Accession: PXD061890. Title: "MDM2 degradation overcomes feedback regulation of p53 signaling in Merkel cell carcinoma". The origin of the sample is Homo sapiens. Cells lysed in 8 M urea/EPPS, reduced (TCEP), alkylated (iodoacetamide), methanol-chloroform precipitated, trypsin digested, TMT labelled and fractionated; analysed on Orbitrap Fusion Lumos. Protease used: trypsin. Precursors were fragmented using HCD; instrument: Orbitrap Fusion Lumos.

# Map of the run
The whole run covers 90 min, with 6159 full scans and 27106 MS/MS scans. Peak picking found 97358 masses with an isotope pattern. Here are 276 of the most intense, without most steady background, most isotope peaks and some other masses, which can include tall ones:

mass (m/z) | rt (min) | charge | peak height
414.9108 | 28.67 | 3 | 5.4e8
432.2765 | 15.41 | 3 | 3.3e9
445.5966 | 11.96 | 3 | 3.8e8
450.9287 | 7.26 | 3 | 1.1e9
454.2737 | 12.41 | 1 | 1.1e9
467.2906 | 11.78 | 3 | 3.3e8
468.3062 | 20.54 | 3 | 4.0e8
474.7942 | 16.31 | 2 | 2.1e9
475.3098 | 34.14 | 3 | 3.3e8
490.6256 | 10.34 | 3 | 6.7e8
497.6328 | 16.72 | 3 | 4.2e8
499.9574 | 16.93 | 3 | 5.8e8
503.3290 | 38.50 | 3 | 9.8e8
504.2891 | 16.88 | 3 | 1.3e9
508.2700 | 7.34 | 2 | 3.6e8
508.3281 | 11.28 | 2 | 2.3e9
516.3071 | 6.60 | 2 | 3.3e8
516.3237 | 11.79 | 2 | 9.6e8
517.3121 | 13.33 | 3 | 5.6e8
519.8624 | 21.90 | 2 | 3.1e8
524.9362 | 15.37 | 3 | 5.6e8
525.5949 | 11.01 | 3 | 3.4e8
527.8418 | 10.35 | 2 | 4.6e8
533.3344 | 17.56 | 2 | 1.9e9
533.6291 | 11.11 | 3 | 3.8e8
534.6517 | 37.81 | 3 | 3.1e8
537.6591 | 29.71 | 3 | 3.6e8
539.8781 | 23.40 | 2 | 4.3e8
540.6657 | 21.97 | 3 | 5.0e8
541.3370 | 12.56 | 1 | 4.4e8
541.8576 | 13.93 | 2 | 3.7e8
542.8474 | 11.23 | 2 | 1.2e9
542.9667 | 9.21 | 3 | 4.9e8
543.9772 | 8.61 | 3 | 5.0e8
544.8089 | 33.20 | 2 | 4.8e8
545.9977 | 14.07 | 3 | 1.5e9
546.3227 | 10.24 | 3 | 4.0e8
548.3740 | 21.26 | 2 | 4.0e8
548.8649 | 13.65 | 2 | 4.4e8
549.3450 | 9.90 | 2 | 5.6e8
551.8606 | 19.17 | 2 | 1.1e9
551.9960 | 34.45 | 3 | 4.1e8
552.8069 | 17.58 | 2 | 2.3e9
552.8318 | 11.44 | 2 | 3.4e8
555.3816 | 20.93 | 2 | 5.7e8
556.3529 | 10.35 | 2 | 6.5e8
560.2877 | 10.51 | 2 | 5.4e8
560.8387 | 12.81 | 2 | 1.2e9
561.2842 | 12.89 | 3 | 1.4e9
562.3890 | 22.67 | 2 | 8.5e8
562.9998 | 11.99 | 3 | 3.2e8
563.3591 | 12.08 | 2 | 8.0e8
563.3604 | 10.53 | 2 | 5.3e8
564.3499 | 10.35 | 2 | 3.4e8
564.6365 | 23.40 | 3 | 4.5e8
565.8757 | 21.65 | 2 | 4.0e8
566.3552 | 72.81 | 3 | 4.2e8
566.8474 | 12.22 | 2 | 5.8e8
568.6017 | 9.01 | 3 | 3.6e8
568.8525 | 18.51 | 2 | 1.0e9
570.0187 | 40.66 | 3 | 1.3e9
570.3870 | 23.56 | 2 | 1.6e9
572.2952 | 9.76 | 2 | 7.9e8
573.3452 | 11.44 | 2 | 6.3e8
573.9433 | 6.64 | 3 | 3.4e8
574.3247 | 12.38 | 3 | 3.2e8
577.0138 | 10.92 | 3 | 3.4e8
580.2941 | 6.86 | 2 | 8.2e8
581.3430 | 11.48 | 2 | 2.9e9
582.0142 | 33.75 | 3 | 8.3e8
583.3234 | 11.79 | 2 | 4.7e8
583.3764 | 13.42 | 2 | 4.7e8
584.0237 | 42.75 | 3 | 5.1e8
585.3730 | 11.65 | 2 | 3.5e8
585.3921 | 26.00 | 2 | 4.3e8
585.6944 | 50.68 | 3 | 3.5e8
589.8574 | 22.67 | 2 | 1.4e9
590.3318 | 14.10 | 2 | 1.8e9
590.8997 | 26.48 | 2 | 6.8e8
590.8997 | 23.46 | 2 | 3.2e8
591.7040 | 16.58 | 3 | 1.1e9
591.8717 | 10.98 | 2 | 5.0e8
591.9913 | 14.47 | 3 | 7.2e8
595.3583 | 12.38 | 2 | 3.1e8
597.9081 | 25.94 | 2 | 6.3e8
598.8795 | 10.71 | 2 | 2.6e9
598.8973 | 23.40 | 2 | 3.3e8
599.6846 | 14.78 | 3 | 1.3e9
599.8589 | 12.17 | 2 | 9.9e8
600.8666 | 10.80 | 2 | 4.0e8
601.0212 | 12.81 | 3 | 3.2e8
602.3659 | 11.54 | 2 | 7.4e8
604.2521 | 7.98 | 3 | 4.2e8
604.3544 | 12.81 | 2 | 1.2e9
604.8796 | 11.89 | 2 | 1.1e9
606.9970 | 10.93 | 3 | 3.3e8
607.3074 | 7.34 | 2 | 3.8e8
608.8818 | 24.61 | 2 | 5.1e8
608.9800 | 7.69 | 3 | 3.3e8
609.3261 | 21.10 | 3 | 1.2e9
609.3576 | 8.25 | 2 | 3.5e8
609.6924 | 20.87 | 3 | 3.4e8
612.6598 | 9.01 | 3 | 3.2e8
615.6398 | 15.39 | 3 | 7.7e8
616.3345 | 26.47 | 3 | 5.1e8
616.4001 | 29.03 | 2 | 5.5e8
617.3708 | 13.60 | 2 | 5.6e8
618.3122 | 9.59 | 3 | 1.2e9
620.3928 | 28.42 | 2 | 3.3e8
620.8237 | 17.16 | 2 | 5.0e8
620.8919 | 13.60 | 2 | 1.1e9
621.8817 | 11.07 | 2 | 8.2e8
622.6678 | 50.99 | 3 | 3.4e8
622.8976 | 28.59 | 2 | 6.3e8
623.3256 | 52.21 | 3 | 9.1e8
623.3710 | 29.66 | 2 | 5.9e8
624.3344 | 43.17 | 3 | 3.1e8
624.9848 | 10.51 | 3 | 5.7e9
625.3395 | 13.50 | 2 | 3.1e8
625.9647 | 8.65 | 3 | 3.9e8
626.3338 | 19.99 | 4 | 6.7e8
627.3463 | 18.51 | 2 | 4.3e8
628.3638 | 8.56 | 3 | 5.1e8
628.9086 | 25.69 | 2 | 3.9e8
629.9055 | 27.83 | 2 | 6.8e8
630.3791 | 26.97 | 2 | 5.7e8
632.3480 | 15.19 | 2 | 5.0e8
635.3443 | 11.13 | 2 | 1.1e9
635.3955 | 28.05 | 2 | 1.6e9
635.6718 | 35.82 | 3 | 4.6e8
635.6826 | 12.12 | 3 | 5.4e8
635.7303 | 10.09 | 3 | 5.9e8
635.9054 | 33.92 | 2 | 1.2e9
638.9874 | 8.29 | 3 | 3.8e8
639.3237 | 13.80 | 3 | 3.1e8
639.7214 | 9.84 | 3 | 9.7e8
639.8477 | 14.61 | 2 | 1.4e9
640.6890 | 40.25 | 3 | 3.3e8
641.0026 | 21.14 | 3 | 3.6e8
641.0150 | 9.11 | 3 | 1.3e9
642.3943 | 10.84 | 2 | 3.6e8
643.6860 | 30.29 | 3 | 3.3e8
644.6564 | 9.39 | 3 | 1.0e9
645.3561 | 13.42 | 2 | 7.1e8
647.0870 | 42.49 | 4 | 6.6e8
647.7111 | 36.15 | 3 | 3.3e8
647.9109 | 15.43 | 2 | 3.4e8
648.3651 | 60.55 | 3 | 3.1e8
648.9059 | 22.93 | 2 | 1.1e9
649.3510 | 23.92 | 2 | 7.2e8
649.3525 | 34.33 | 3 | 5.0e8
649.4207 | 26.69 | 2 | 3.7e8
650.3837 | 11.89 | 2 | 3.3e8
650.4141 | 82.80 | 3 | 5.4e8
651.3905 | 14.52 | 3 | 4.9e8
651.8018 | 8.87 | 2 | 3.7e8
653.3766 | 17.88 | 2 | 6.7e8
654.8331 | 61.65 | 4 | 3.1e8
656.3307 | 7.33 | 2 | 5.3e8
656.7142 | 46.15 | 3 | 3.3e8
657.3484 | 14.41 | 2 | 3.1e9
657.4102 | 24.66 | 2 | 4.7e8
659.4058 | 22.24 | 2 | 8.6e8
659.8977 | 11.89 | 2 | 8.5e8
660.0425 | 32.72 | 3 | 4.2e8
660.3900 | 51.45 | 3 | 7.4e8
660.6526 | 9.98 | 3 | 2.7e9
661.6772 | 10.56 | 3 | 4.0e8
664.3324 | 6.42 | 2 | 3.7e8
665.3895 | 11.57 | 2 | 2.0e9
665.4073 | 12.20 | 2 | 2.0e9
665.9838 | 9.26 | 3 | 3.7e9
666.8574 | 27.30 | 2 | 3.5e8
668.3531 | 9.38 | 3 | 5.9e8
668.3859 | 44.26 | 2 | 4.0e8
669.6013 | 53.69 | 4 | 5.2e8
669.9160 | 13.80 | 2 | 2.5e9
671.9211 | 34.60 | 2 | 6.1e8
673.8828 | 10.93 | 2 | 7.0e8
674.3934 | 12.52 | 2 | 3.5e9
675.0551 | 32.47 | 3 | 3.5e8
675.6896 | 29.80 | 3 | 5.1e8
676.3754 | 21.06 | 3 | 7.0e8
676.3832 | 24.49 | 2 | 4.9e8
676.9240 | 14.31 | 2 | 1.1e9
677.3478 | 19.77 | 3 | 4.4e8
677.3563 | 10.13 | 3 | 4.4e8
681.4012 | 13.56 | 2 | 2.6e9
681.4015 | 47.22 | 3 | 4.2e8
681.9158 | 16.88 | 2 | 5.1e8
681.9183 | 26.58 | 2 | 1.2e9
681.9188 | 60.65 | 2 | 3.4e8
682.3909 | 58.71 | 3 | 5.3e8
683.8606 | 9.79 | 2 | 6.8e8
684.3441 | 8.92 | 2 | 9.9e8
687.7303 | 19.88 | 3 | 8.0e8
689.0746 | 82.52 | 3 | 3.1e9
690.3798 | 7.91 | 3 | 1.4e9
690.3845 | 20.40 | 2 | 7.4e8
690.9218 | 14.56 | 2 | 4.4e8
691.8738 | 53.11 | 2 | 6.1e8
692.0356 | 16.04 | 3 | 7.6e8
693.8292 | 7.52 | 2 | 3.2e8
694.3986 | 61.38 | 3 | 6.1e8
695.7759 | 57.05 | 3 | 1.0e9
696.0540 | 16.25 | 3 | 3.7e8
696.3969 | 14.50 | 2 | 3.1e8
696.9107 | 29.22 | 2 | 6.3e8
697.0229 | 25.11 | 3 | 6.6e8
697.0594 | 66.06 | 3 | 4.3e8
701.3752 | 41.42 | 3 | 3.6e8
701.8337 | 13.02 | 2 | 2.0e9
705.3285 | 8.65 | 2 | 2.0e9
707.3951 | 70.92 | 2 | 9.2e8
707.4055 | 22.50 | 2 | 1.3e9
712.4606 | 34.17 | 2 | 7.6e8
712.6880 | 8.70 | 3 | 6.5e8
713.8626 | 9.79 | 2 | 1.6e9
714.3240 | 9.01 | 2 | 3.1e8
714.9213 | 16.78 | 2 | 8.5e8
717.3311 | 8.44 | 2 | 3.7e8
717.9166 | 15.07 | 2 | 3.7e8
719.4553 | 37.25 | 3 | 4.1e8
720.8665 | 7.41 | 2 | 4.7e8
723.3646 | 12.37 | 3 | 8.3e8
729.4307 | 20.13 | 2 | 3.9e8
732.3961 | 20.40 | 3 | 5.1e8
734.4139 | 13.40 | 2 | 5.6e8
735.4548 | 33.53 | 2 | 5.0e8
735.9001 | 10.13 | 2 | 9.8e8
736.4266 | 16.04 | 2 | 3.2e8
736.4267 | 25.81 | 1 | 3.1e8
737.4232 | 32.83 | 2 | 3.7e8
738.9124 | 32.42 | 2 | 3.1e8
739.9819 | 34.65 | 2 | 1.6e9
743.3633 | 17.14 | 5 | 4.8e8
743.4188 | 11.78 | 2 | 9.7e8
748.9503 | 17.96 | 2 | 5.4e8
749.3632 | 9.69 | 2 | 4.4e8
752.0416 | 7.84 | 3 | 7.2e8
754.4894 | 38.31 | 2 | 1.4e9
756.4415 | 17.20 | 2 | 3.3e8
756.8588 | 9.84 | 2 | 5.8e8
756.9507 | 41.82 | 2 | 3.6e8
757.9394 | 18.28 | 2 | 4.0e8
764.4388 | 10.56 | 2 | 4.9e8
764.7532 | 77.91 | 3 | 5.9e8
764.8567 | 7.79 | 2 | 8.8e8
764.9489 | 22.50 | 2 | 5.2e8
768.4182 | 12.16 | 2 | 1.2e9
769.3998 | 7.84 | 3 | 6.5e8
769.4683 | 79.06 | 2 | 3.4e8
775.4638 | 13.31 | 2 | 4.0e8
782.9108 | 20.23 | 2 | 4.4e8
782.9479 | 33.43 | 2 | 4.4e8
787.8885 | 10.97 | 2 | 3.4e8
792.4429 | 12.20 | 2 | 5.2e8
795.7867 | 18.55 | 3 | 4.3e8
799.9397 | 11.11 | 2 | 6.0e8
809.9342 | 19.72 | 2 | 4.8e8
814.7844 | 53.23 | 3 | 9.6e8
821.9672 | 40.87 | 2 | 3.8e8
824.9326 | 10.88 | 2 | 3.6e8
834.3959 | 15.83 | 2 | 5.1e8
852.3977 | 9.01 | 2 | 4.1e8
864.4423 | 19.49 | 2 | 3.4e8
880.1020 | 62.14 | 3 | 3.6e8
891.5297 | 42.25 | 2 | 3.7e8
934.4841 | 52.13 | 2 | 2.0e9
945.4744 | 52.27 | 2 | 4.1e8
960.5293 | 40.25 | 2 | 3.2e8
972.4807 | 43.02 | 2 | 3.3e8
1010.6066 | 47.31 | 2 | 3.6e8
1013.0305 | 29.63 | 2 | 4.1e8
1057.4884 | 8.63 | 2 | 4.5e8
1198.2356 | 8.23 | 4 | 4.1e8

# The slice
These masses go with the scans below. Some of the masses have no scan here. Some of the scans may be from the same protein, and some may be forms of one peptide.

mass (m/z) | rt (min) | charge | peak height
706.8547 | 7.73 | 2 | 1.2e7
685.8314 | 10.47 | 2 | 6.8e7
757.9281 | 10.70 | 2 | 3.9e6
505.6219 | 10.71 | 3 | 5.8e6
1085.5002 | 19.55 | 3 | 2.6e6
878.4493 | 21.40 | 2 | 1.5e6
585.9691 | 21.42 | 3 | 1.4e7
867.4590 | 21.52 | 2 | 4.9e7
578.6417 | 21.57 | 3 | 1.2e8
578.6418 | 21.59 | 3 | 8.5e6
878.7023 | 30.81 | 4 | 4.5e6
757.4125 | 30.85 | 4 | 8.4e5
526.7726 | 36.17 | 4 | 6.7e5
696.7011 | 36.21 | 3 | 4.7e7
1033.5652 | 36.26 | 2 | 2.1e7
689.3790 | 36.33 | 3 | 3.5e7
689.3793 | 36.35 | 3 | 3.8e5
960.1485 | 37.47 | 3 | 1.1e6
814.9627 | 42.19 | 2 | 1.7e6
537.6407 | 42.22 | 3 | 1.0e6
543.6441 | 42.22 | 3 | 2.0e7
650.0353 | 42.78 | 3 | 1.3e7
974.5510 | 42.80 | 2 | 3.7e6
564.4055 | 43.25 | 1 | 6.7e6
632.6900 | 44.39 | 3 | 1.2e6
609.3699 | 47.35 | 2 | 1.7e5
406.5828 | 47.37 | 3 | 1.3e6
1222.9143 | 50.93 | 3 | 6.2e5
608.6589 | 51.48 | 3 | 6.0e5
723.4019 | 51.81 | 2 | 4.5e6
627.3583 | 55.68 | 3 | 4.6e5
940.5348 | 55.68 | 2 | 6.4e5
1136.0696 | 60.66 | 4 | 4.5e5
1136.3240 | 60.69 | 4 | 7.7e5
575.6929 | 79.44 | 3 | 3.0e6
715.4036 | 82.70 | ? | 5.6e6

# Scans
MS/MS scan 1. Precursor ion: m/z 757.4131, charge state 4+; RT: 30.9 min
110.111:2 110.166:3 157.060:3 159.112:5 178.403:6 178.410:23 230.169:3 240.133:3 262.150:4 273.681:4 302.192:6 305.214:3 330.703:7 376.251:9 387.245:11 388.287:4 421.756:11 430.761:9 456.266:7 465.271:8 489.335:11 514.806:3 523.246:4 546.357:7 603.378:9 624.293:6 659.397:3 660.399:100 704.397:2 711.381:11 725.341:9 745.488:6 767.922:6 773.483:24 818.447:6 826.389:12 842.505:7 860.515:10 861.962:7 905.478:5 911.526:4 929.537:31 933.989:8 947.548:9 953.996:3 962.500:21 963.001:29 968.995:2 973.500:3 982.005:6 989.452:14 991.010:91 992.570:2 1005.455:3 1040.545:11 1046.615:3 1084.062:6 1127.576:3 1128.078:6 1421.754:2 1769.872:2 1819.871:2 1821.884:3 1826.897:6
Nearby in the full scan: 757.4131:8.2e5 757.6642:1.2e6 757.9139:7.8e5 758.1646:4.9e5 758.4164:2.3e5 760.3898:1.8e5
Call: [TMTpro]-AIGGGLSSVGGGSSTIK[TMTpro]YTTTSSSSR
Probability: 99%
Source protein: Keratin, type II cytoskeletal 6A (KRT6A, P02538) (or a close relative)
Labelled peaks:
- b5, 660.399
- y17^2, 991.010
- b8-18, 929.537
- y16^2 iso1, 963.001
- b6, 773.483
- y16^2, 962.500
- y9, 989.452
- y8, 826.389
- b2, 489.335
- y10^2, 711.381
- y18^2, 1040.545
- b7, 860.515
- b8, 947.548
- b4, 603.378
- b1, 376.251
- y7, 725.341
- y15^2, 933.989
- y13^2, 861.962
- b7-18, 842.505
- b3, 546.357
- y11^2, 767.922
- y20^2 iso1, 1128.078
- y17-18^2, 982.005
- y19^2, 1084.062
- y6, 624.293
- a6, 745.488
- y12^2, 818.447
- y14^2, 905.478
- y5, 523.246
- y2, 262.150
- y20^2, 1127.576
- cleaved tag, 305.214
- b9, 1046.615
- y10, 1421.754

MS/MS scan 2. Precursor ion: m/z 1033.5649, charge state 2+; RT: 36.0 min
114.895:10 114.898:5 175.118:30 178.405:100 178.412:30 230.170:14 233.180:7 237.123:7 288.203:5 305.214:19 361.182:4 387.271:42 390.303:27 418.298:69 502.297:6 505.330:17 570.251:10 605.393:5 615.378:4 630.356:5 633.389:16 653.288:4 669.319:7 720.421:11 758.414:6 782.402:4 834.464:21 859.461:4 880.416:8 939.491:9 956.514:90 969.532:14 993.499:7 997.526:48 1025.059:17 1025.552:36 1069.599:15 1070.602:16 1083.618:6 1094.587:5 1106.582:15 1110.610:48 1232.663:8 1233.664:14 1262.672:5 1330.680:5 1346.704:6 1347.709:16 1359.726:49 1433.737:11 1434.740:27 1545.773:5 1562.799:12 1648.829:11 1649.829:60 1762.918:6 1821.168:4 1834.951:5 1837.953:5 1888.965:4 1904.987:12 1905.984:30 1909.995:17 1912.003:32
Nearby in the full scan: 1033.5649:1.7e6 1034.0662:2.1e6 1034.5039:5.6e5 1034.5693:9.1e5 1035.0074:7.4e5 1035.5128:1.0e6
Call: [TMTpro]-ISQSNYIPTQQDVLR
Probability: 99%
Source protein: Guanine nucleotide-binding protein G(i) subunit alpha-3 (GNAI3, P08754)
Labelled peaks:
- y8, 956.514
- b1, 418.298
- b7, 1110.610
- b6, 997.526
- y3, 387.271
- y1, 175.118
- a1, 390.303
- b5, 834.464
- cleaved tag, 305.214
- b2, 505.330
- b3, 633.389
- y9 iso1, 1070.602
- y9, 1069.599
- a6, 969.532
- b4, 720.421
- y14, 1648.829
- y12, 1433.737
- internal PTQQD, 570.251
- y8-17, 939.491
- y10, 1232.663
- internal PTQQDV, 669.319
- y4, 502.297
- y6, 758.414
- y11, 1346.704
- a3, 605.393
- y5, 630.356
- y2, 288.203
- b3-18, 615.378
- y7, 859.461

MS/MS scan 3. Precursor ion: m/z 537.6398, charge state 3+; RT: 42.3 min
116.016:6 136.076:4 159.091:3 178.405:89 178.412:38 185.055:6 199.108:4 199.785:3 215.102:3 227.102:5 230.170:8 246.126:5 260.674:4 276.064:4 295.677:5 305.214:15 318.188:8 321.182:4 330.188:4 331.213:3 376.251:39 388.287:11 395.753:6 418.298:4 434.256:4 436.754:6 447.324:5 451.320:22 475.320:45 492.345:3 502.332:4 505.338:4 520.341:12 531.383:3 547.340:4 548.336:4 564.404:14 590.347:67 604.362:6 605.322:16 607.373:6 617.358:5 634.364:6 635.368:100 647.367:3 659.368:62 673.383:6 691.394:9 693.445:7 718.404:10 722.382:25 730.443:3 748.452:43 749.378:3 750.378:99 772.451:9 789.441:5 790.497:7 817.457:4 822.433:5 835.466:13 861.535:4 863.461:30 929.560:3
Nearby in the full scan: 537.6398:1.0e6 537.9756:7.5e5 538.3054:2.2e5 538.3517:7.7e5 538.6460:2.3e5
Call: [TMTpro]-AVDC[Carbamidomethyl]LLDS[Dehydrated]K[TMTpro]
Probability: 90%
Source protein: Translocation protein SEC62 (SEC62, Q99442)
Labelled peaks:
- y3, 635.368
- b4, 750.378
- b3, 590.347
- b2, 475.320
- y4, 748.452
- b1, 376.251
- b5, 863.461
- a4, 722.382
- y1, 451.320
- cleaved tag, 305.214
- a5, 835.466
- y2, 520.341
- y3^2, 318.188
- internal DS[Dehydrated], 185.055
- a2, 447.324
- y3-18, 617.358
- y5, 861.535
- y2-18, 502.332
- internal DC[Carbamidomethyl], 276.064
- y2^2, 260.674
- internal VD, 215.102
- y4-18, 730.443

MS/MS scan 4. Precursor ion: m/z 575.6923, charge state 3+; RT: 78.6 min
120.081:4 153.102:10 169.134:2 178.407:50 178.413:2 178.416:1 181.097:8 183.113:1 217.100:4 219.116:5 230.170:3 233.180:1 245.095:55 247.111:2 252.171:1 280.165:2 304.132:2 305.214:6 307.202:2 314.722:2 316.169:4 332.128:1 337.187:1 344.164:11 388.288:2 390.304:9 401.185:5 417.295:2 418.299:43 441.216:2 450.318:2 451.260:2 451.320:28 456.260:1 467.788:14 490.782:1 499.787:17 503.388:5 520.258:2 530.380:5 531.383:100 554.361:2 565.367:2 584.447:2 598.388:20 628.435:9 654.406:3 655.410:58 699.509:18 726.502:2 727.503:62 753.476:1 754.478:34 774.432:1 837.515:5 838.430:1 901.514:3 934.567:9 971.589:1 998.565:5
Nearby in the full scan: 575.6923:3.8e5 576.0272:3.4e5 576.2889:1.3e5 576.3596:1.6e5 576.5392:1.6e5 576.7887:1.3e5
Call: [TMTpro]-LIPVPM[Oxidation]VGFK[TMTpro]
Probability: 99%
Source protein: Nucleoporin p54 (NUP54, Q7Z3B4)
Labelled peaks:
- b2, 531.383
- b4, 727.503
- y3, 655.410
- internal PM[Oxidation], 245.095
- b1, 418.299
- y4, 754.478
- y1, 451.320
- y2, 598.388
- a4, 699.509
- y6^2, 499.787
- y6-64^2, 467.788
- internal VPM[Oxidation], 344.164
- b3, 628.435
- a1, 390.304
- y6-64, 934.567
- cleaved tag, 305.214
- y5-64, 837.515
- internal PM[Oxidation]VG, 401.185
- a2, 503.388
- internal M[Oxidation]V-28, 219.116
- y6, 998.565
- imm. F, 120.081
- internal PM[Oxidation]-28, 217.100
- y5, 901.514
- internal M[Oxidation]V, 247.111
- internal PVPM[Oxidation], 441.216
- y5^2, 451.260
- internal M[Oxidation]VG, 304.132
- precursor-64^3, 554.361
- b6, 971.589

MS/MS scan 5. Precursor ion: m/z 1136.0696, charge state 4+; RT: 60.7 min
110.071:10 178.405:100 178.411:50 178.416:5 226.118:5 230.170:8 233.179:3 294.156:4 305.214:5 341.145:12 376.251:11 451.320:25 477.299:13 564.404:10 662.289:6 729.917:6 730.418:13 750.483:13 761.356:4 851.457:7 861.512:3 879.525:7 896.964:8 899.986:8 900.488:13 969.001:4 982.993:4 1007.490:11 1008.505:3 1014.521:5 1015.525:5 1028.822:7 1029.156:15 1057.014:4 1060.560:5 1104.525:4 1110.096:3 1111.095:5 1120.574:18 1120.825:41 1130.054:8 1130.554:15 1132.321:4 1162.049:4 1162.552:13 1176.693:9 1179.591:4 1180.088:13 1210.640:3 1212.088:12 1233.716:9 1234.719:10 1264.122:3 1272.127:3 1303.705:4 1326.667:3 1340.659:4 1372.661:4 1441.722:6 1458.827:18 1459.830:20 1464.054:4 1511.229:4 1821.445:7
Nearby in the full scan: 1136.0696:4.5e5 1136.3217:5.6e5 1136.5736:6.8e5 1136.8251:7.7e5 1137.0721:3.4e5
Call: [TMTpro]-ATPYNYPVPVRDDGNM[Oxidation]PDVPSHPQDPQGPSLEWLK[TMTpro]
Probability: 99%
Source protein: NADH dehydrogenase [ubiquinone] 1 alpha subcomplex subunit 3 (NDUFA3, O95167)
Labelled peaks:
- y1, 451.320
- y10 iso1, 1459.830
- y10, 1458.827
- y13^2 iso1, 900.488
- b2, 477.299
- y3, 750.483
- internal PQD, 341.145
- b1, 376.251
- y2, 564.404
- y8 iso1, 1234.719
- imm. H, 110.071
- y7, 1176.693
- y8, 1233.716
- y13^2, 899.986
- b13^2, 896.964
- b5, 851.457
- y4, 879.525
- y10^2, 729.917
- internal PSHPQD, 662.289
- b6 iso1, 1015.525
- b6, 1014.521
- cleaved tag, 305.214
- y16^2, 1060.560
- b18^2, 1162.049
- y17^2, 1110.096
- y4-18, 861.512
- b8, 1210.640

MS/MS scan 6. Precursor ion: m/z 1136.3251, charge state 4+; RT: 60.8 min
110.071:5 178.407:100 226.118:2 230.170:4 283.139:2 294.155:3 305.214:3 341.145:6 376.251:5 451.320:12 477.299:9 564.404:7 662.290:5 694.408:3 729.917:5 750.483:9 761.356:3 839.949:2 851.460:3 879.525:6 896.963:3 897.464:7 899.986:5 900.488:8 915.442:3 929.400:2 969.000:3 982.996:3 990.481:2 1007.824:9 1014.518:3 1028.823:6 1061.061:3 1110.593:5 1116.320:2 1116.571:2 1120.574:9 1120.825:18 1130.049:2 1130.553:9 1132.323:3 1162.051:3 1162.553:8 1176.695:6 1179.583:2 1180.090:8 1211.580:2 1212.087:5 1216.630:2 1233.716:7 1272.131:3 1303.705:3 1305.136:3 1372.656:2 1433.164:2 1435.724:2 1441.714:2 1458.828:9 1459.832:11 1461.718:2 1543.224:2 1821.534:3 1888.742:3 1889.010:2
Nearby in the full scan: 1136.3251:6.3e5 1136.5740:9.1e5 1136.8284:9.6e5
Call: [TMTpro]-ATPYNYPVPVRDDGNM[Oxidation]PDVPSHPQDPQGPSLEWLK[TMTpro] at M+1
Probability: 70%
Next best: [TMTpro]-ATPYNYPVPVRDDGN[Deamidated]M[Oxidation]PDVPSHPQDPQGPSLEWLK[TMTpro] (15%); something unlisted (15%)
Source protein: NADH dehydrogenase [ubiquinone] 1 alpha subcomplex subunit 3 (NDUFA3, O95167)
Labelled peaks under the best match:
- y1, 451.320
- y10 iso1, 1459.832
- y10, 1458.828
- y3, 750.483
- b2, 477.299
- b18^2 iso1, 1162.553
- y13^2 iso1, 900.488
- b13^2 iso1, 897.464
- y2, 564.404
- y8, 1233.716
- y4, 879.525
- internal PQD, 341.145
- y7, 1176.695
- y13^2, 899.986
- b1, 376.251
- b19^2 iso1, 1212.087
- y10^2, 729.917
- internal PSHPQD, 662.290
- imm. H, 110.071
- b5, 851.460
- b6, 1014.518
- b13^2, 896.963
- cleaved tag, 305.214
- b18^2, 1162.051
- internal PQG, 283.139
- b19^2, 1211.580

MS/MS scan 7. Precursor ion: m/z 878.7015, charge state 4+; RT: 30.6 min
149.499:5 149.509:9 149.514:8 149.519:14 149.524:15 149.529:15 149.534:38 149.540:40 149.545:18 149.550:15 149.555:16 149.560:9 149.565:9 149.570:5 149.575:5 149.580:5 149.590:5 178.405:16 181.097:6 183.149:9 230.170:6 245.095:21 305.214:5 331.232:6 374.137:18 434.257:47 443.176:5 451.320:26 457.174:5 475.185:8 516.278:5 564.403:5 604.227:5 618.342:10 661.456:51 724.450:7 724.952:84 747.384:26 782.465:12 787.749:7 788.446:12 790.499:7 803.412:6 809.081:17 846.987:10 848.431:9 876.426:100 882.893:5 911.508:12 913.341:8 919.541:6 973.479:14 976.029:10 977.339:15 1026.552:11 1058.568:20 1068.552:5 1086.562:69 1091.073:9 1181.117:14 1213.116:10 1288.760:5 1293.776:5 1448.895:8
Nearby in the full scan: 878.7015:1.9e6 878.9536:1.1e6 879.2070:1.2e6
Call: unidentified

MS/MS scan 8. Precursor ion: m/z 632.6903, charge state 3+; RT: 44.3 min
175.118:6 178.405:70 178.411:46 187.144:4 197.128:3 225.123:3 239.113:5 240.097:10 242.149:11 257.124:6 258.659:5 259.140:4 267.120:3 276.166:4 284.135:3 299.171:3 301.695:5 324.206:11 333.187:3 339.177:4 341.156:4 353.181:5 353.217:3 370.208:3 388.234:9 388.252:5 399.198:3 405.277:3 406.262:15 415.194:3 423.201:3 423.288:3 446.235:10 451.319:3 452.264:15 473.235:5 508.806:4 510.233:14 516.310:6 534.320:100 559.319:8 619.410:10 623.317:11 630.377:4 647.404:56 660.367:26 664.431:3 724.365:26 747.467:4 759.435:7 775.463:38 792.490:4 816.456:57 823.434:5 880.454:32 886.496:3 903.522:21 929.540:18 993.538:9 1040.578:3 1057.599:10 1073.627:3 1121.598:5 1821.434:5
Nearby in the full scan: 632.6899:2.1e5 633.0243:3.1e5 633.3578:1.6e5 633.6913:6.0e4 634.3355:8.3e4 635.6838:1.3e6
Call: [TMTpro]-TQLQQLGVTLSM[Oxidation]TR
Probability: 99%
Source protein: Nucleoporin p54 (NUP54, Q7Z3B4)
Labelled peaks:
- b2, 534.320
- y8-64, 816.456
- b3, 647.404
- b4, 775.463
- y8, 880.454
- y6-64, 660.367
- y6, 724.365
- b5, 903.522
- y9-64, 929.540
- b1, 406.262
- y4, 510.233
- internal QL, 242.149
- y5, 623.317
- a3, 619.410
- y10-64, 1057.599
- y4-64, 446.235
- y9, 993.538
- y5-64, 559.319
- y7-64, 759.435
- internal QQ, 257.124
- b2-18, 516.310
- y1, 175.118
- y7, 823.434
- y10, 1121.598
- a4, 747.467
- b3-17, 630.377
- y2, 276.166
- y2-17, 259.140
- internal QLQ, 370.208
- b7, 1073.627
- y3, 423.201
- internal QLG, 299.171
- b5-17, 886.496

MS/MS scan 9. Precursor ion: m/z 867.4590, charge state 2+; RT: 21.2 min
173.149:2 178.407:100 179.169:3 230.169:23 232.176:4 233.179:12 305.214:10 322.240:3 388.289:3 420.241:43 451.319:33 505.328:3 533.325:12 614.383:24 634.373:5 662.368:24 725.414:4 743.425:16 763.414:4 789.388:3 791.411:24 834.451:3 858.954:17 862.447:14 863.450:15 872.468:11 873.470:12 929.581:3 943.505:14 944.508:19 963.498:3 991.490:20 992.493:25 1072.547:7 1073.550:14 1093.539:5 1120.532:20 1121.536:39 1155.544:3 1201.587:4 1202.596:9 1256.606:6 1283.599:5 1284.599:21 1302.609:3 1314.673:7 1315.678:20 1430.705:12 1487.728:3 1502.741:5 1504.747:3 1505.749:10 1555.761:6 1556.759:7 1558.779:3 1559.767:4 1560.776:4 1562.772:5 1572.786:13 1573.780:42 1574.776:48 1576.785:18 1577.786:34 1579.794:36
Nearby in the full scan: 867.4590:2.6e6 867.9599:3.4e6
Call: [TMTpro]-DLEEAEEYK[TMTpro]
Probability: 99%
Source protein: Tubulin-specific chaperone A (TBCA, O75347)
Labelled peaks:
- b1, 420.241
- y1, 451.319
- b6 iso1, 992.493
- y2, 614.383
- b4, 791.411
- b3, 662.368
- b6, 991.490
- b7, 1120.532
- y3, 743.425
- b5, 862.447
- y5, 943.505
- b2, 533.325
- y4, 872.468
- cleaved tag, 305.214
- y6, 1072.547
- y8, 1314.673
- a3, 634.373
- b8, 1283.599
- a4, 763.414
- y7, 1201.587
- y3-18, 725.414
- a2, 505.328
- a6, 963.498
- a5, 834.451

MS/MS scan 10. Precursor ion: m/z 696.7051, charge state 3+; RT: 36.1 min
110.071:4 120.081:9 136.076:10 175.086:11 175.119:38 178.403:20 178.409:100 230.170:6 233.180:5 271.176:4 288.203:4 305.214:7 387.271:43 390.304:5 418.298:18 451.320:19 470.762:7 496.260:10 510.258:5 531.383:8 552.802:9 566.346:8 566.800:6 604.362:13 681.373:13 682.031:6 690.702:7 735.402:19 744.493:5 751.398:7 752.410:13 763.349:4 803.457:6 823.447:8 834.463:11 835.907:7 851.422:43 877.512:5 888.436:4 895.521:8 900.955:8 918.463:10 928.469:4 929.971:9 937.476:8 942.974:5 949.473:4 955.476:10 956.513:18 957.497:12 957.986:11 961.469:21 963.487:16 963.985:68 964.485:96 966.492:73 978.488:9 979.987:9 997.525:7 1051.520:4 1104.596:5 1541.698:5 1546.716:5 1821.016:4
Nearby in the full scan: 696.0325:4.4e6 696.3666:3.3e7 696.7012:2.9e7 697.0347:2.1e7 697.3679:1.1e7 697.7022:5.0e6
Against scan 2, this peptide measures about 21.98 Da heavier. The peaks in common include that scan's b1, b5, b6, y1, y2 and y3. Shifted by that mass: that scan's y8 to 978.488.
Call: [TMTpro]-ISQSNYIPTQQDVLR + a sodium ion in place of a proton (+21.982 Da) (site open)
Probability: 90%
Source protein: Guanine nucleotide-binding protein G(i) subunit alpha-3 (GNAI3, P08754)
Labelled peaks:
- y3, 387.271
- y1, 175.119
- y8-17, 961.469
- b1, 418.298
- b5, 834.463
- imm. Y, 136.076
- y8, 978.488
- y14^2, 835.907
- precursor-18^3, 690.702
- b6, 997.525
- cleaved tag, 305.214
- a1, 390.304
- y2-17, 271.176
- y2, 288.203

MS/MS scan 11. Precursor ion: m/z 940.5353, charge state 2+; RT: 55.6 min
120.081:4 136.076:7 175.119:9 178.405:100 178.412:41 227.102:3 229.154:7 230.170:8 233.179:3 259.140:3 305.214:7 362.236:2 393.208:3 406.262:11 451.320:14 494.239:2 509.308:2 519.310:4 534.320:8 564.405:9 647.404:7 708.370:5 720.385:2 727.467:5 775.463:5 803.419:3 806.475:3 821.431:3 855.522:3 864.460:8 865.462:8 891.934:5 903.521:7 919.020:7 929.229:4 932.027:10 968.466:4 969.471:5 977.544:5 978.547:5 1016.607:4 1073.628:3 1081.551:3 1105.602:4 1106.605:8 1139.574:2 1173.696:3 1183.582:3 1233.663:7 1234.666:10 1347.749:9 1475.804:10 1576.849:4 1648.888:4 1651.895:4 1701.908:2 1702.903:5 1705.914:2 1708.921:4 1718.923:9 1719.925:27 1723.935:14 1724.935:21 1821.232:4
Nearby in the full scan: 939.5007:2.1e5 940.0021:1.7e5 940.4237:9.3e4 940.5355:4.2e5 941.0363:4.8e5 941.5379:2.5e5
Against scan 8, this peptide measures about 15.99 Da lighter. The peaks in common include scan 8's b1, b2, b3, b4, b5, b7 and y1. Shifted by that mass: scan 8's y4 to 494.239, y6 to 708.370, y8 to 864.460, y9 to 977.544, y10 to 1105.602.
Call: [TMTpro]-TQLQQLGVTLSMTR
Probability: 99%
Source protein: Nucleoporin p54 (NUP54, Q7Z3B4)
Labelled peaks:
- b1, 406.262
- y11 iso1, 1234.666
- precursor-17^2, 932.027
- y1, 175.119
- b2, 534.320
- y8 iso1, 865.462
- y8, 864.460
- cleaved tag, 305.214
- b3, 647.404
- b5, 903.521
- y11, 1233.663
- b4, 775.463
- y6, 708.370
- y9 iso1, 978.547
- y9, 977.544
- y10, 1105.602
- b6, 1016.607
- b7, 1073.628
- y2-17, 259.140
- y4, 494.239

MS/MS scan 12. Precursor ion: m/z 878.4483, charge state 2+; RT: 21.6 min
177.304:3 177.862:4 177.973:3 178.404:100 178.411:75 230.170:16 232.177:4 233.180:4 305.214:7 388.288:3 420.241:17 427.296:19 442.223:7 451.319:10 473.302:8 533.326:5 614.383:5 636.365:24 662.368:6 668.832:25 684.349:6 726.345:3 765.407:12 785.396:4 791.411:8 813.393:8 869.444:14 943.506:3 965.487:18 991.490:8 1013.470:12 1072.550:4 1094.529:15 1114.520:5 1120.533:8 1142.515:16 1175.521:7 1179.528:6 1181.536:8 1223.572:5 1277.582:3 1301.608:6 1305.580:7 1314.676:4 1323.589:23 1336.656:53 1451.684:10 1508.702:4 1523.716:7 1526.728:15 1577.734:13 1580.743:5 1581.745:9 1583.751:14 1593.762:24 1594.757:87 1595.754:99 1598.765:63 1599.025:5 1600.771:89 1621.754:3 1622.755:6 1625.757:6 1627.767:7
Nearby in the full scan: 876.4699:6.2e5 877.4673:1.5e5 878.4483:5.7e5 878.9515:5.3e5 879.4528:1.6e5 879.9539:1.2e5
Relative to scan 9, the neutral mass is about 21.98 Da heavier. Recurring here: scan 9's b1, b2, b3, b4, b6, y1 and y2. Shifted by that mass: scan 9's b7 to 1142.515, b8 to 1305.580, y3 to 765.407, y5 to 965.487, y6 to 1094.529.
Call: [TMTpro]-DLEEAEEYK[TMTpro] plus a sodium ion in place of a proton (+21.982 Da), site not determined
Probability: 90%
Source protein: Tubulin-specific chaperone A (TBCA, O75347)
Labelled peaks:
- y8, 1336.656
- y8^2, 668.832
- y5, 965.487
- b1, 420.241
- b7, 1142.515
- y6, 1094.529
- precursor-18^2, 869.444
- y3, 765.407
- y1, 451.319
- b4, 791.411
- b6, 991.490
- cleaved tag, 305.214
- b8, 1305.580
- b3, 662.368
- a7, 1114.520
- y2, 614.383
- y7, 1223.572
- b2, 533.326
- a8, 1277.582

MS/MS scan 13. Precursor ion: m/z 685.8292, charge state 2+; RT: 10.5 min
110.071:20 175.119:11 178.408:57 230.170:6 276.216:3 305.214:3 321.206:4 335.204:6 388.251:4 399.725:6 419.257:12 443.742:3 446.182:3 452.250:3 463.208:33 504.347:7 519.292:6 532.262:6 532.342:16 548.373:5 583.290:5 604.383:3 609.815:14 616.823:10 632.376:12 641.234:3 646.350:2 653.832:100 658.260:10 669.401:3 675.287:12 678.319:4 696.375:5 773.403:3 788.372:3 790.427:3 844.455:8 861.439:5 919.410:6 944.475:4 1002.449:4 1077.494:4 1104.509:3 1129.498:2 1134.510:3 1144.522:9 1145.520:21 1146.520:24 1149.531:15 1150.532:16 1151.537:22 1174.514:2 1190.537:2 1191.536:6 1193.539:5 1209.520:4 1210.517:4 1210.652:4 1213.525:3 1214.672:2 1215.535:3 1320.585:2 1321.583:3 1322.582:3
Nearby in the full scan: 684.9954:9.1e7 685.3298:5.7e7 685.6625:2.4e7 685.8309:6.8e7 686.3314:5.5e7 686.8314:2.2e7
Call: [TMTpro]-M[Oxidation]MIPDC[Carbamidomethyl]QR
Probability: 99%
Source protein: Tubulin-specific chaperone A (TBCA, O75347)
Labelled peaks:
- precursor-64^2, 653.832
- y3, 463.208
- y5, 675.287
- b3-64, 632.376
- y1, 175.119
- y5-17, 658.260
- b5-64, 844.455
- b2-64, 519.292
- y7, 919.410
- b3, 696.375
- b2, 583.290
- cleaved tag, 305.214
- y6, 788.372
- b1, 452.250
- y3-17, 446.182

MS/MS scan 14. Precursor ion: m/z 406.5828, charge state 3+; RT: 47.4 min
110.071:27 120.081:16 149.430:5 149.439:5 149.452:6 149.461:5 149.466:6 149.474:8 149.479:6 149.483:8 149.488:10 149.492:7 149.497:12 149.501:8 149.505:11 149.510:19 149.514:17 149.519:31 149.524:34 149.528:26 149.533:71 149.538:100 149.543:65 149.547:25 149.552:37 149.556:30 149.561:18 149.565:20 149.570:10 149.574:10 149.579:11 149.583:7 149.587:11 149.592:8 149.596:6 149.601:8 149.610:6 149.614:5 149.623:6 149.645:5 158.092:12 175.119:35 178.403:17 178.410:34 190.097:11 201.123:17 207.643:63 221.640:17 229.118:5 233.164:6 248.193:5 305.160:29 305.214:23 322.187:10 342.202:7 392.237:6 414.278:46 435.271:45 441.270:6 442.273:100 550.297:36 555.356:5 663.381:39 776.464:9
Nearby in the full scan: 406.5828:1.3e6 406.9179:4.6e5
Call: [TMTpro]-HILDIFR
Probability: 99%
Source protein: Histone lysine demethylase PHF8 (PHF8, Q9UPP1)
Labelled peaks:
- b1, 442.273
- a1, 414.278
- y3, 435.271
- y5, 663.381
- y4, 550.297
- y1, 175.119
- y2-17, 305.160
- imm. H, 110.071
- cleaved tag, 305.214
- b1^2, 221.640
- imm. F, 120.081
- y1-17, 158.092
- y2, 322.187
- y6, 776.464
- internal ILD, 342.202
- b4^2, 392.237
- b2, 555.356

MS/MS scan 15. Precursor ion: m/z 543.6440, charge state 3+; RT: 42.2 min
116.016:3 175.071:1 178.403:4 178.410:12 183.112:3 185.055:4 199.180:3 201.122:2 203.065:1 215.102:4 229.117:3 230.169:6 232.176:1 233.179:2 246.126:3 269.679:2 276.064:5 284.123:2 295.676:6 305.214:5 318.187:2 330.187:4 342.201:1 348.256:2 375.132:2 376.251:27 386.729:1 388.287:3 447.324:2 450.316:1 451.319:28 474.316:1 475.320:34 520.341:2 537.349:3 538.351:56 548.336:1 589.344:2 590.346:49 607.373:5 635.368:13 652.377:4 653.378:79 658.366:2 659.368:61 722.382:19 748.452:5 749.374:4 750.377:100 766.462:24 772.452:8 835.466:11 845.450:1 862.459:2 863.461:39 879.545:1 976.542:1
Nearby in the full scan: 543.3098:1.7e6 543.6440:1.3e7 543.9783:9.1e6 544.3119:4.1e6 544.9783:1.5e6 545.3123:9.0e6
Compared with scan 3, this peptide measures about 18.01 Da heavier. The peaks in common include scan 3's b1, b2, b3, b4, b5 and y1. Shifted by that mass, divided by the ion's charge: scan 3's y2 to 538.351, y2^2 to 269.679, y3 to 653.378, y4 to 766.462, y5 to 879.545.
Call: [TMTpro]-AVDC[Carbamidomethyl]LLDSK[TMTpro]
Probability: 99%
Source protein: Translocation protein SEC62 (SEC62, Q99442)
Labelled peaks:
- b4, 750.377
- y3, 653.378
- y2, 538.351
- b3, 590.346
- b5, 863.461
- b2, 475.320
- y1, 451.319
- b1, 376.251
- y4, 766.462
- a4, 722.382
- y3-18, 635.368
- a5, 835.466
- cleaved tag, 305.214
- y4-18, 748.452
- internal DC[Carbamidomethyl], 276.064
- internal DS-18, 185.055
- internal VD, 215.102
- internal LD, 229.117
- a1, 348.256
- internal LD-28, 201.122
- y2-18, 520.341
- y3-18^2, 318.187
- a2, 447.324
- y2^2, 269.679
- internal VDC[Carbamidomethyl], 375.132
- internal LLD, 342.201
- internal DS, 203.065
- y5, 879.545
- b5-18, 845.450
- b6, 976.542
- internal DS-28, 175.071

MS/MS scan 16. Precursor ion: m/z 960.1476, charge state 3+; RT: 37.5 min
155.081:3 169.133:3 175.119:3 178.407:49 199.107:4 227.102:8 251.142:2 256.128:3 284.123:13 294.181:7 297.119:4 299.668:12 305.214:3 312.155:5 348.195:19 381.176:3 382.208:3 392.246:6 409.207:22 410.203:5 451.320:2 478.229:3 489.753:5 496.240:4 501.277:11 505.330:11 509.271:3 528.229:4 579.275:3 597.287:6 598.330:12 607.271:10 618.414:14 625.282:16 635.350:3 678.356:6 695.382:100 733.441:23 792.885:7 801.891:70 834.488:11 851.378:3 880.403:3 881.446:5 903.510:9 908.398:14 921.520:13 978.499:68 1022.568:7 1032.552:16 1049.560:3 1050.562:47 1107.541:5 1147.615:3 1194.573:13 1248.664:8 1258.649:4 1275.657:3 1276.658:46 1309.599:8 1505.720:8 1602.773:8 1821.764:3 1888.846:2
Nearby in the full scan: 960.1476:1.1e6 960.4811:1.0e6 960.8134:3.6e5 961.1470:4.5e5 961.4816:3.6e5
Call: [TMTpro]-SLLDTSEPEPPVDSEPGEPPPASAR
Probability: 99%
Source protein: RNA-binding protein FXR2 (FXR2, P51116)
Labelled peaks:
- y7, 695.382
- y16^2, 801.891
- y10, 978.499
- b7, 1050.562
- b9, 1276.658
- b4, 733.441
- internal PPVD, 409.207
- y7^2, 348.195
- internal PPVDSE, 625.282
- b7-18, 1032.552
- b3, 618.414
- internal EPG, 284.123
- y12, 1194.573
- b6, 921.520
- y6, 598.330
- y6^2, 299.668
- b5, 834.488
- b2, 505.330
- y5, 501.277
- b6-18, 903.510
- internal EP, 227.102
- a9, 1248.664
- y16, 1602.773
- y13, 1309.599
- y15, 1505.720
- a7, 1022.568
- internal PPV, 294.181
- y16-18^2, 792.885
- y7-17, 678.356
- b1, 392.246
- y10^2, 489.753
- internal PVD, 312.155
- y11, 1107.541
- y9, 881.446
- internal EP-28, 199.107
- b9-18, 1258.649
- internal PPVDS, 496.240
- internal PVDSE, 528.229
- b8, 1147.615
- internal PG, 155.081
- y1, 175.119
- cleaved tag, 305.214
- internal PGEPP, 478.229
- internal PGEP, 381.176
- internal PAS, 256.128
- y5^2, 251.142

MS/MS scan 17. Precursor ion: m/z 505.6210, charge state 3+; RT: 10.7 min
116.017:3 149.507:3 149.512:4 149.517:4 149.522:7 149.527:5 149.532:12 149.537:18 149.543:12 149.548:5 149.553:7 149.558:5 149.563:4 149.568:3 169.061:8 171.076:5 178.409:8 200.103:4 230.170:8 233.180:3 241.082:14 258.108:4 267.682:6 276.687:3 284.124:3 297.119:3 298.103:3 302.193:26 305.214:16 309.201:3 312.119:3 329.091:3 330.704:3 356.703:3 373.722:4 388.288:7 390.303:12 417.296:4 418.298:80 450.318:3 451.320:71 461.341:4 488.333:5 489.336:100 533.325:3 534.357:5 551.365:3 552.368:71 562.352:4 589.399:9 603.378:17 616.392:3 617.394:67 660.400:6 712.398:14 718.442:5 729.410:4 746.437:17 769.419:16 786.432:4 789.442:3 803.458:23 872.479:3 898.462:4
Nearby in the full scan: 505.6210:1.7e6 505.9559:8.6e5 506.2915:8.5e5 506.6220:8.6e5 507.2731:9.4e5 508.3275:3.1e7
Call: [TMTpro]-LAQEGC[Carbamidomethyl]TK[TMTpro]
Probability: 99%
Source protein: Cysteine and histidine-rich domain-containing protein 1 (CHORDC1, Q9UHD1)
Labelled peaks:
- b2, 489.336
- b1, 418.298
- y1, 451.320
- y2, 552.368
- b3, 617.394
- b5, 803.458
- b4, 746.437
- y4, 769.419
- cleaved tag, 305.214
- y3, 712.398
- a1, 390.303
- a3, 589.399
- y2-18^2, 267.682
- y2-18, 534.357
- a4, 718.442
- b5-17, 786.432
- a2, 461.341
- b4-17, 729.410
- y5, 898.462
- internal QE, 258.108
- internal AQ, 200.103
- y2^2, 276.687
- y3^2, 356.703

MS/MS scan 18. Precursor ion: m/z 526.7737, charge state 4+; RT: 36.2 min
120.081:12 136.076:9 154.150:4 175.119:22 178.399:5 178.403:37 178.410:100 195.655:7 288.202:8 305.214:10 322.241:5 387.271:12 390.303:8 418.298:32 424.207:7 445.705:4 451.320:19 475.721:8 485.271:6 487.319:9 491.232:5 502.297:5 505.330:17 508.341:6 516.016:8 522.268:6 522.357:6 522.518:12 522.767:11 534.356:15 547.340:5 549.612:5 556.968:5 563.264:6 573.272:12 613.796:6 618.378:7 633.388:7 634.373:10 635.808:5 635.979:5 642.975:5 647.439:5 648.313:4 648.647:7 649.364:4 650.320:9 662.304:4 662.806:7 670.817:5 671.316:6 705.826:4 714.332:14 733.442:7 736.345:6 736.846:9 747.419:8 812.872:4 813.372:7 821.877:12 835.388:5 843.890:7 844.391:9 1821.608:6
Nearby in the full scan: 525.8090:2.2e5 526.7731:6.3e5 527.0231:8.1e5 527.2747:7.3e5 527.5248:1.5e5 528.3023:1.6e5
Relative to scan 2, this peptide measures about 37.95 Da heavier. The peaks in common include scan 2's b1, b2, b3, y1, y2 and y3.
Call: [TMTpro]-ISQSNYIPTQQDVLR and a calcium ion in place of two protons (+37.947 Da), position not fixed by the fragments
Probability: 90%
Source protein: Guanine nucleotide-binding protein G(i) subunit alpha-3 (GNAI3, P08754)
Labelled peaks:
- b1, 418.298
- y1, 175.119
- b2, 505.330
- y3, 387.271
- precursor-17^4, 522.518
- precursor-17^4 iso1, 522.767
- cleaved tag, 305.214
- y14^2 iso1, 844.391
- y12^2 iso1, 736.846
- imm. Y, 136.076
- b2-18, 487.319
- y2, 288.202
- a1, 390.303
- b3, 633.388
- y14^2, 843.890
- precursor-18^4, 522.268
- y12^2, 736.345
- y10^2, 635.808

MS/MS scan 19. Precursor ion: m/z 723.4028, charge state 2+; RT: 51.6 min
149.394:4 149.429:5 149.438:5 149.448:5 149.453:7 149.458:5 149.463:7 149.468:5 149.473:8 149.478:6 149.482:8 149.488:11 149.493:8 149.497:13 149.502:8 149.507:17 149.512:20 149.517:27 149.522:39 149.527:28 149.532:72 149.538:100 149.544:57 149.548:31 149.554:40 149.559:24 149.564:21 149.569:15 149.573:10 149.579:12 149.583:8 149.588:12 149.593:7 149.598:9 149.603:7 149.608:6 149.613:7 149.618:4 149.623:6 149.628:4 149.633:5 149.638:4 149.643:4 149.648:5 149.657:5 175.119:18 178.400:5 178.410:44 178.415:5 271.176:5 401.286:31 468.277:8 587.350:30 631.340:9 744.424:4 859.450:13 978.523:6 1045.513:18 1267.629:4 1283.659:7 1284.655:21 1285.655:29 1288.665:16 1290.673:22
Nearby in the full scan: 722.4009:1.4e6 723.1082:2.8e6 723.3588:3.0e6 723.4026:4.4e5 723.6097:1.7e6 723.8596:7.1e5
Call: [TMTpro]-YYIDADLLR
Probability: 90%
Source protein: Nucleoporin p54 (NUP54, Q7Z3B4)
Labelled peaks:
- y3, 401.286
- y5, 587.350
- y1, 175.119
- b6, 1045.513
- b4, 859.450
- b2, 631.340
- b1, 468.277
- y8, 978.523
- y2-17, 271.176
- b3, 744.424

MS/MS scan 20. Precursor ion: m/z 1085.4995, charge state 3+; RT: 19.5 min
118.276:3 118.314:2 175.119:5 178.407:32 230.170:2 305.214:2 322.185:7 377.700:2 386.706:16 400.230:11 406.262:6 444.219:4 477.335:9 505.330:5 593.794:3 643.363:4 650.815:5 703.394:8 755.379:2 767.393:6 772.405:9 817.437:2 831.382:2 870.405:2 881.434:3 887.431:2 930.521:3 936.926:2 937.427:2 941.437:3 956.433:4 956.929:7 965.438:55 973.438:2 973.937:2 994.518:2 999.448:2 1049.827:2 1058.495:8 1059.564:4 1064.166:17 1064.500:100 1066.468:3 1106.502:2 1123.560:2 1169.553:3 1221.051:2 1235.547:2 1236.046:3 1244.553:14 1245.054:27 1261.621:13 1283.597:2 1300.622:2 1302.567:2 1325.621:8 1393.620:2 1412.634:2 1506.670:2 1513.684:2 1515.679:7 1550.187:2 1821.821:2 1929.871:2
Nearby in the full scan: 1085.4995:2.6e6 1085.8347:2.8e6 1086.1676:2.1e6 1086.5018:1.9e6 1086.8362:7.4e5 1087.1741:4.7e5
Call: [TMTpro]-TVM[Oxidation]DGGLESDGPNMTENGLEDESRPQR
Probability: 99%
Source protein: RNA-binding protein FXR2 (FXR2, P51116)
Labelled peaks:
- y17^2, 965.438
- y23^2 iso1, 1245.054
- precursor-64^3, 1064.166
- y6^2, 386.706
- y23^2, 1244.553
- b10-64, 1261.621
- y3, 400.230
- y6, 772.405
- a2, 477.335
- b4-64, 703.394
- b10, 1325.621
- y5^2, 322.185
- y17-17^2, 956.929
- b1, 406.262
- b4, 767.393
- y11^2, 650.815
- y1, 175.119
- b2, 505.330
- y7^2, 444.219
- b8-64, 1059.564
- y5, 643.363
- y17-18^2, 956.433
- y23-17^2, 1236.046
- y19^2, 1066.468
- b6, 881.434
- y10^2, 593.794
- b7-64, 930.521
- y10-17, 1169.553
- y11-17, 1283.597
- b7, 994.518
- y16^2 iso1, 937.427
- y7, 887.431
- y13-17, 1513.684
- y6-18^2, 377.700
- y6-17, 755.379
- b8, 1123.560
- y16^2, 936.926
- y8-17, 999.448
- y11, 1300.622
- y7-17, 870.405
- y17, 1929.871
- y14^2, 831.382
- cleaved tag, 305.214
- y23-18^2, 1235.547
- y12-17, 1412.634
- b6-64, 817.437

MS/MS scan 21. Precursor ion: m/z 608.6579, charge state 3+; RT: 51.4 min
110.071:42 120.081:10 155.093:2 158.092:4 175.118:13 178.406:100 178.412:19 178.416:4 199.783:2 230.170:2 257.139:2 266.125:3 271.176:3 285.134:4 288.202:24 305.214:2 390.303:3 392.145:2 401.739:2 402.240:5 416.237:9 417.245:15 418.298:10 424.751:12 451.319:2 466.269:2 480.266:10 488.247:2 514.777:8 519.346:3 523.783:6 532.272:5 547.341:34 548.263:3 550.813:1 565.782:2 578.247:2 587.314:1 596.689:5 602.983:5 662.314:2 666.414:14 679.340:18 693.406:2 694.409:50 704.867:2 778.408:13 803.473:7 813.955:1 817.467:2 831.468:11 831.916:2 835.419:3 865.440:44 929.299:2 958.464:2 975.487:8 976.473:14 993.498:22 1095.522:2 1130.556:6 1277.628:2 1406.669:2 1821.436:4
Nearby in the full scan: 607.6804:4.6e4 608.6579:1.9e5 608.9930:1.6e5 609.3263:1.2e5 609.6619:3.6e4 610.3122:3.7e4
Call: [TMTpro]-LEFHQSVFDELR
Probability: 99%
Source protein: Negative elongation factor B (NELFB, Q8WX92)
Labelled peaks:
- b3, 694.409
- y7, 865.440
- imm. H, 110.071
- b2, 547.341
- y2, 288.202
- y8, 993.498
- y5, 679.340
- y3, 417.245
- a3, 666.414
- y8-17, 976.473
- y1, 175.118
- y6, 778.408
- b4, 831.468
- b5^2, 480.266
- imm. F, 120.081
- b1, 418.298
- b4^2, 416.237
- b6-18^2, 514.777
- y8-18, 975.487
- a4, 803.473
- y9, 1130.556
- b6^2, 523.783
- precursor-17^3, 602.983
- y4, 532.272
- internal FH, 285.134
- y1-17, 158.092
- internal HQ, 266.125
- a1, 390.303
- y2-17, 271.176
- a2, 519.346
- internal FH-28, 257.139
- y8-18^2, 488.247
- y9^2, 565.782
- y5-17, 662.314
- y11, 1406.669
- internal FDE, 392.145
- y10, 1277.628
- cleaved tag, 305.214

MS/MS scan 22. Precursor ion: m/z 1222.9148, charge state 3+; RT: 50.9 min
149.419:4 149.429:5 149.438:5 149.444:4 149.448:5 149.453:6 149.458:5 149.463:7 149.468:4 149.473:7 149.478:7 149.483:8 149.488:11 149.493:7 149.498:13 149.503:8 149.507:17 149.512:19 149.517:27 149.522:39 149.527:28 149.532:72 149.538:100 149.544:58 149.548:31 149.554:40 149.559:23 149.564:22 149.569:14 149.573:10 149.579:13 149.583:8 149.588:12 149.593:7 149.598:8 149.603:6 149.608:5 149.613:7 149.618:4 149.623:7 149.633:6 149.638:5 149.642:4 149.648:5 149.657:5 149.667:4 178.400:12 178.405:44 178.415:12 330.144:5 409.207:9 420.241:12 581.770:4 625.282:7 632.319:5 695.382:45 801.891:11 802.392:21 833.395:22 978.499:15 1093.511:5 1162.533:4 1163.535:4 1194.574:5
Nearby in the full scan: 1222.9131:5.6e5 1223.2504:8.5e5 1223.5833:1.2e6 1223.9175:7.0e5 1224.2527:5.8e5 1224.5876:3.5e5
Relative to scan 16, this peptide measures about 788.30 Da heavier. Shared peaks include scan 16's y7, y10, y12 and y16^2.
Call: [TMTpro]-DPDSNPYSLLDTSEPEPPVDSEPGEPPPASAR
Probability: 90%
Source protein: RNA-binding protein FXR2 (FXR2, P51116)
Labelled peaks:
- y7, 695.382
- b5, 833.395
- y16^2 iso1, 802.392
- y10, 978.499
- b1, 420.241
- y16^2, 801.891
- y12, 1194.574
- b3, 632.319
- b7, 1093.511
- b8-18 iso1, 1163.535
- b8-18, 1162.533

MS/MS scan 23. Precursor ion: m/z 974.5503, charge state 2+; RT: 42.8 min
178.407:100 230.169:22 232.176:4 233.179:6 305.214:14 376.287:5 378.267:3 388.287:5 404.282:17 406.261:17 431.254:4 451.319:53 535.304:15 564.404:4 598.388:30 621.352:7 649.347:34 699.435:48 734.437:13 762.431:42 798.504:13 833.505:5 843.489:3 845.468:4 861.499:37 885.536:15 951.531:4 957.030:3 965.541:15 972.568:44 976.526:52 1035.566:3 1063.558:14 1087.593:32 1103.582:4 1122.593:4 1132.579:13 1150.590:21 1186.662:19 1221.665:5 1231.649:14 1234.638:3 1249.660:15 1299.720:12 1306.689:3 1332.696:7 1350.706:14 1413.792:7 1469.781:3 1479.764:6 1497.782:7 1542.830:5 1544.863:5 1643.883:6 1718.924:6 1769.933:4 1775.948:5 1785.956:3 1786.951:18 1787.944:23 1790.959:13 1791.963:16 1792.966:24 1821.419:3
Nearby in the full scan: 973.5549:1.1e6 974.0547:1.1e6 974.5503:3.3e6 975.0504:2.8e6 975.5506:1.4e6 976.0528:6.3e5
Call: [TMTpro]-TENLVDSSVTFK[TMTpro]
Probability: 99%
Source protein: Vesicle-associated membrane protein 7 (VAMP7, P51809)
Labelled peaks:
- y1, 451.319
- b6, 976.526
- y3, 699.435
- y6, 972.568
- b4, 762.431
- b5, 861.499
- b3, 649.347
- y7, 1087.593
- y2, 598.388
- b8, 1150.590
- y8, 1186.662
- b1, 406.261
- b9, 1249.660
- precursor-18^2, 965.541
- b2, 535.304
- y5, 885.536
- cleaved tag, 305.214
- b9-18, 1231.649
- b7, 1063.558
- b10, 1350.706
- b8-18, 1132.579
- y4, 798.504
- a4, 734.437
- y10, 1413.792
- b11, 1497.782
- b10-18, 1332.696
- a3, 621.352
- b11-18, 1479.764
- y11, 1542.830
- a9, 1221.665
- a5, 833.505
- a8, 1122.593
- a1, 378.267
- a7, 1035.566
- a11, 1469.781
- b5-18, 843.489

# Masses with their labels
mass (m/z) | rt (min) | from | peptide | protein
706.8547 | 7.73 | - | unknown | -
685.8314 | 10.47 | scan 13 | [TMTpro]-M[Oxidation]MIPDC[Carbamidomethyl]QR | TBCA
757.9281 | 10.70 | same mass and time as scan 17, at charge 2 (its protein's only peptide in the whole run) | [TMTpro]-LAQEGC[Carbamidomethyl]TK[TMTpro] | CHORDC1 (rests on one peptide)
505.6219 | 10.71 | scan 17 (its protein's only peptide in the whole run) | [TMTpro]-LAQEGC[Carbamidomethyl]TK[TMTpro] | CHORDC1 (rests on one peptide)
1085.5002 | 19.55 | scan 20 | [TMTpro]-TVM[Oxidation]DGGLESDGPNMTENGLEDESRPQR | FXR2
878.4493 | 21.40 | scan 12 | [TMTpro]-DLEEAEEYK[TMTpro] plus a sodium ion in place of a proton (+21.982 Da), site not determined | TBCA
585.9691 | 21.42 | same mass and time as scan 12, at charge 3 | [TMTpro]-DLEEAEEYK[TMTpro], carrying a sodium ion in place of a proton (+21.982 Da) at an undetermined site | TBCA
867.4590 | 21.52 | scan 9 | [TMTpro]-DLEEAEEYK[TMTpro] | TBCA
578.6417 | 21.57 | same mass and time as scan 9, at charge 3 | [TMTpro]-DLEEAEEYK[TMTpro] | TBCA
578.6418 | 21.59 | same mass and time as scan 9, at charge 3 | [TMTpro]-DLEEAEEYK[TMTpro] | TBCA
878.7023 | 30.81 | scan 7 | unknown | -
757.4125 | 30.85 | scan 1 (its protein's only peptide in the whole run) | [TMTpro]-AIGGGLSSVGGGSSTIK[TMTpro]YTTTSSSSR | KRT6A (or a close relative) (rests on one peptide)
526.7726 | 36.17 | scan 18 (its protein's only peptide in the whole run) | [TMTpro]-ISQSNYIPTQQDVLR and a calcium ion in place of two protons (+37.947 Da), position not fixed by the fragments | GNAI3 (rests on one peptide)
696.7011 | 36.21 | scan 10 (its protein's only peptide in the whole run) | [TMTpro]-ISQSNYIPTQQDVLR + a sodium ion in place of a proton (+21.982 Da) (site open) | GNAI3 (rests on one peptide)
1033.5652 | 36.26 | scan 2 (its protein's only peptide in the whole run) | [TMTpro]-ISQSNYIPTQQDVLR | GNAI3 (rests on one peptide)
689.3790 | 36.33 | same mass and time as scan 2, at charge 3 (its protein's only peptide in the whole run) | [TMTpro]-ISQSNYIPTQQDVLR | GNAI3 (rests on one peptide)
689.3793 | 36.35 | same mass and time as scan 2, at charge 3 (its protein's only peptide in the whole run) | [TMTpro]-ISQSNYIPTQQDVLR | GNAI3 (rests on one peptide)
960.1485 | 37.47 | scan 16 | [TMTpro]-SLLDTSEPEPPVDSEPGEPPPASAR | FXR2
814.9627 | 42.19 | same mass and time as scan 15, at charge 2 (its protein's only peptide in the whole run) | [TMTpro]-AVDC[Carbamidomethyl]LLDSK[TMTpro] | SEC62 (rests on one peptide)
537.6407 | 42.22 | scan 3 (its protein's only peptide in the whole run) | [TMTpro]-AVDC[Carbamidomethyl]LLDS[Dehydrated]K[TMTpro] | SEC62 (rests on one peptide)
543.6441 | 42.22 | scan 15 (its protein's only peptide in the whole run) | [TMTpro]-AVDC[Carbamidomethyl]LLDSK[TMTpro] | SEC62 (rests on one peptide)
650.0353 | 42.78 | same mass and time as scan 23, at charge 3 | [TMTpro]-TENLVDSSVTFK[TMTpro] | VAMP7
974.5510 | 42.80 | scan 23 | [TMTpro]-TENLVDSSVTFK[TMTpro] | VAMP7
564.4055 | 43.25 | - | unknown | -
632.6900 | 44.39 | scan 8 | [TMTpro]-TQLQQLGVTLSM[Oxidation]TR | NUP54
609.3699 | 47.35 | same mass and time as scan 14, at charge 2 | [TMTpro]-HILDIFR | PHF8
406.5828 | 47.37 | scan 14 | [TMTpro]-HILDIFR | PHF8
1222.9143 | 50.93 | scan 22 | [TMTpro]-DPDSNPYSLLDTSEPEPPVDSEPGEPPPASAR | FXR2
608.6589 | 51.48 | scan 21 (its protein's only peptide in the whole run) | [TMTpro]-LEFHQSVFDELR | NELFB (rests on one peptide)
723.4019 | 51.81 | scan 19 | [TMTpro]-YYIDADLLR | NUP54
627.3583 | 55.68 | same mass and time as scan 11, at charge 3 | [TMTpro]-TQLQQLGVTLSMTR | NUP54
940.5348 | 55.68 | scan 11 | [TMTpro]-TQLQQLGVTLSMTR | NUP54
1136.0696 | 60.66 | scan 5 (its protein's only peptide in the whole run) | [TMTpro]-ATPYNYPVPVRDDGNM[Oxidation]PDVPSHPQDPQGPSLEWLK[TMTpro] | NDUFA3 (rests on one peptide)
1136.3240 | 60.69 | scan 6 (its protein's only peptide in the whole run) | [TMTpro]-ATPYNYPVPVRDDGNM[Oxidation]PDVPSHPQDPQGPSLEWLK[TMTpro] at M+1 (modification uncertain) | NDUFA3 (rests on one peptide)
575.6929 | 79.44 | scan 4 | [TMTpro]-LIPVPM[Oxidation]VGFK[TMTpro] | NUP54
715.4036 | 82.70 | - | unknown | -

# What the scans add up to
- Scans 4, 8, 11 and 19: 3 peptides of Nucleoporin p54 (NUP54, Q7Z3B4). These scans cover residues 272-285, 322-331 and 453-461 of its 507 residues.
- Scans 9, 12 and 13: 2 peptides of Tubulin-specific chaperone A (TBCA, O75347). These scans cover residues 62-69 and 87-95 of its 108 residues.
- Scans 16, 20 and 22: 3 peptides of RNA-binding protein FXR2 (FXR2, P51116). These scans cover residues 513-544 and 558-584 of its 673 residues.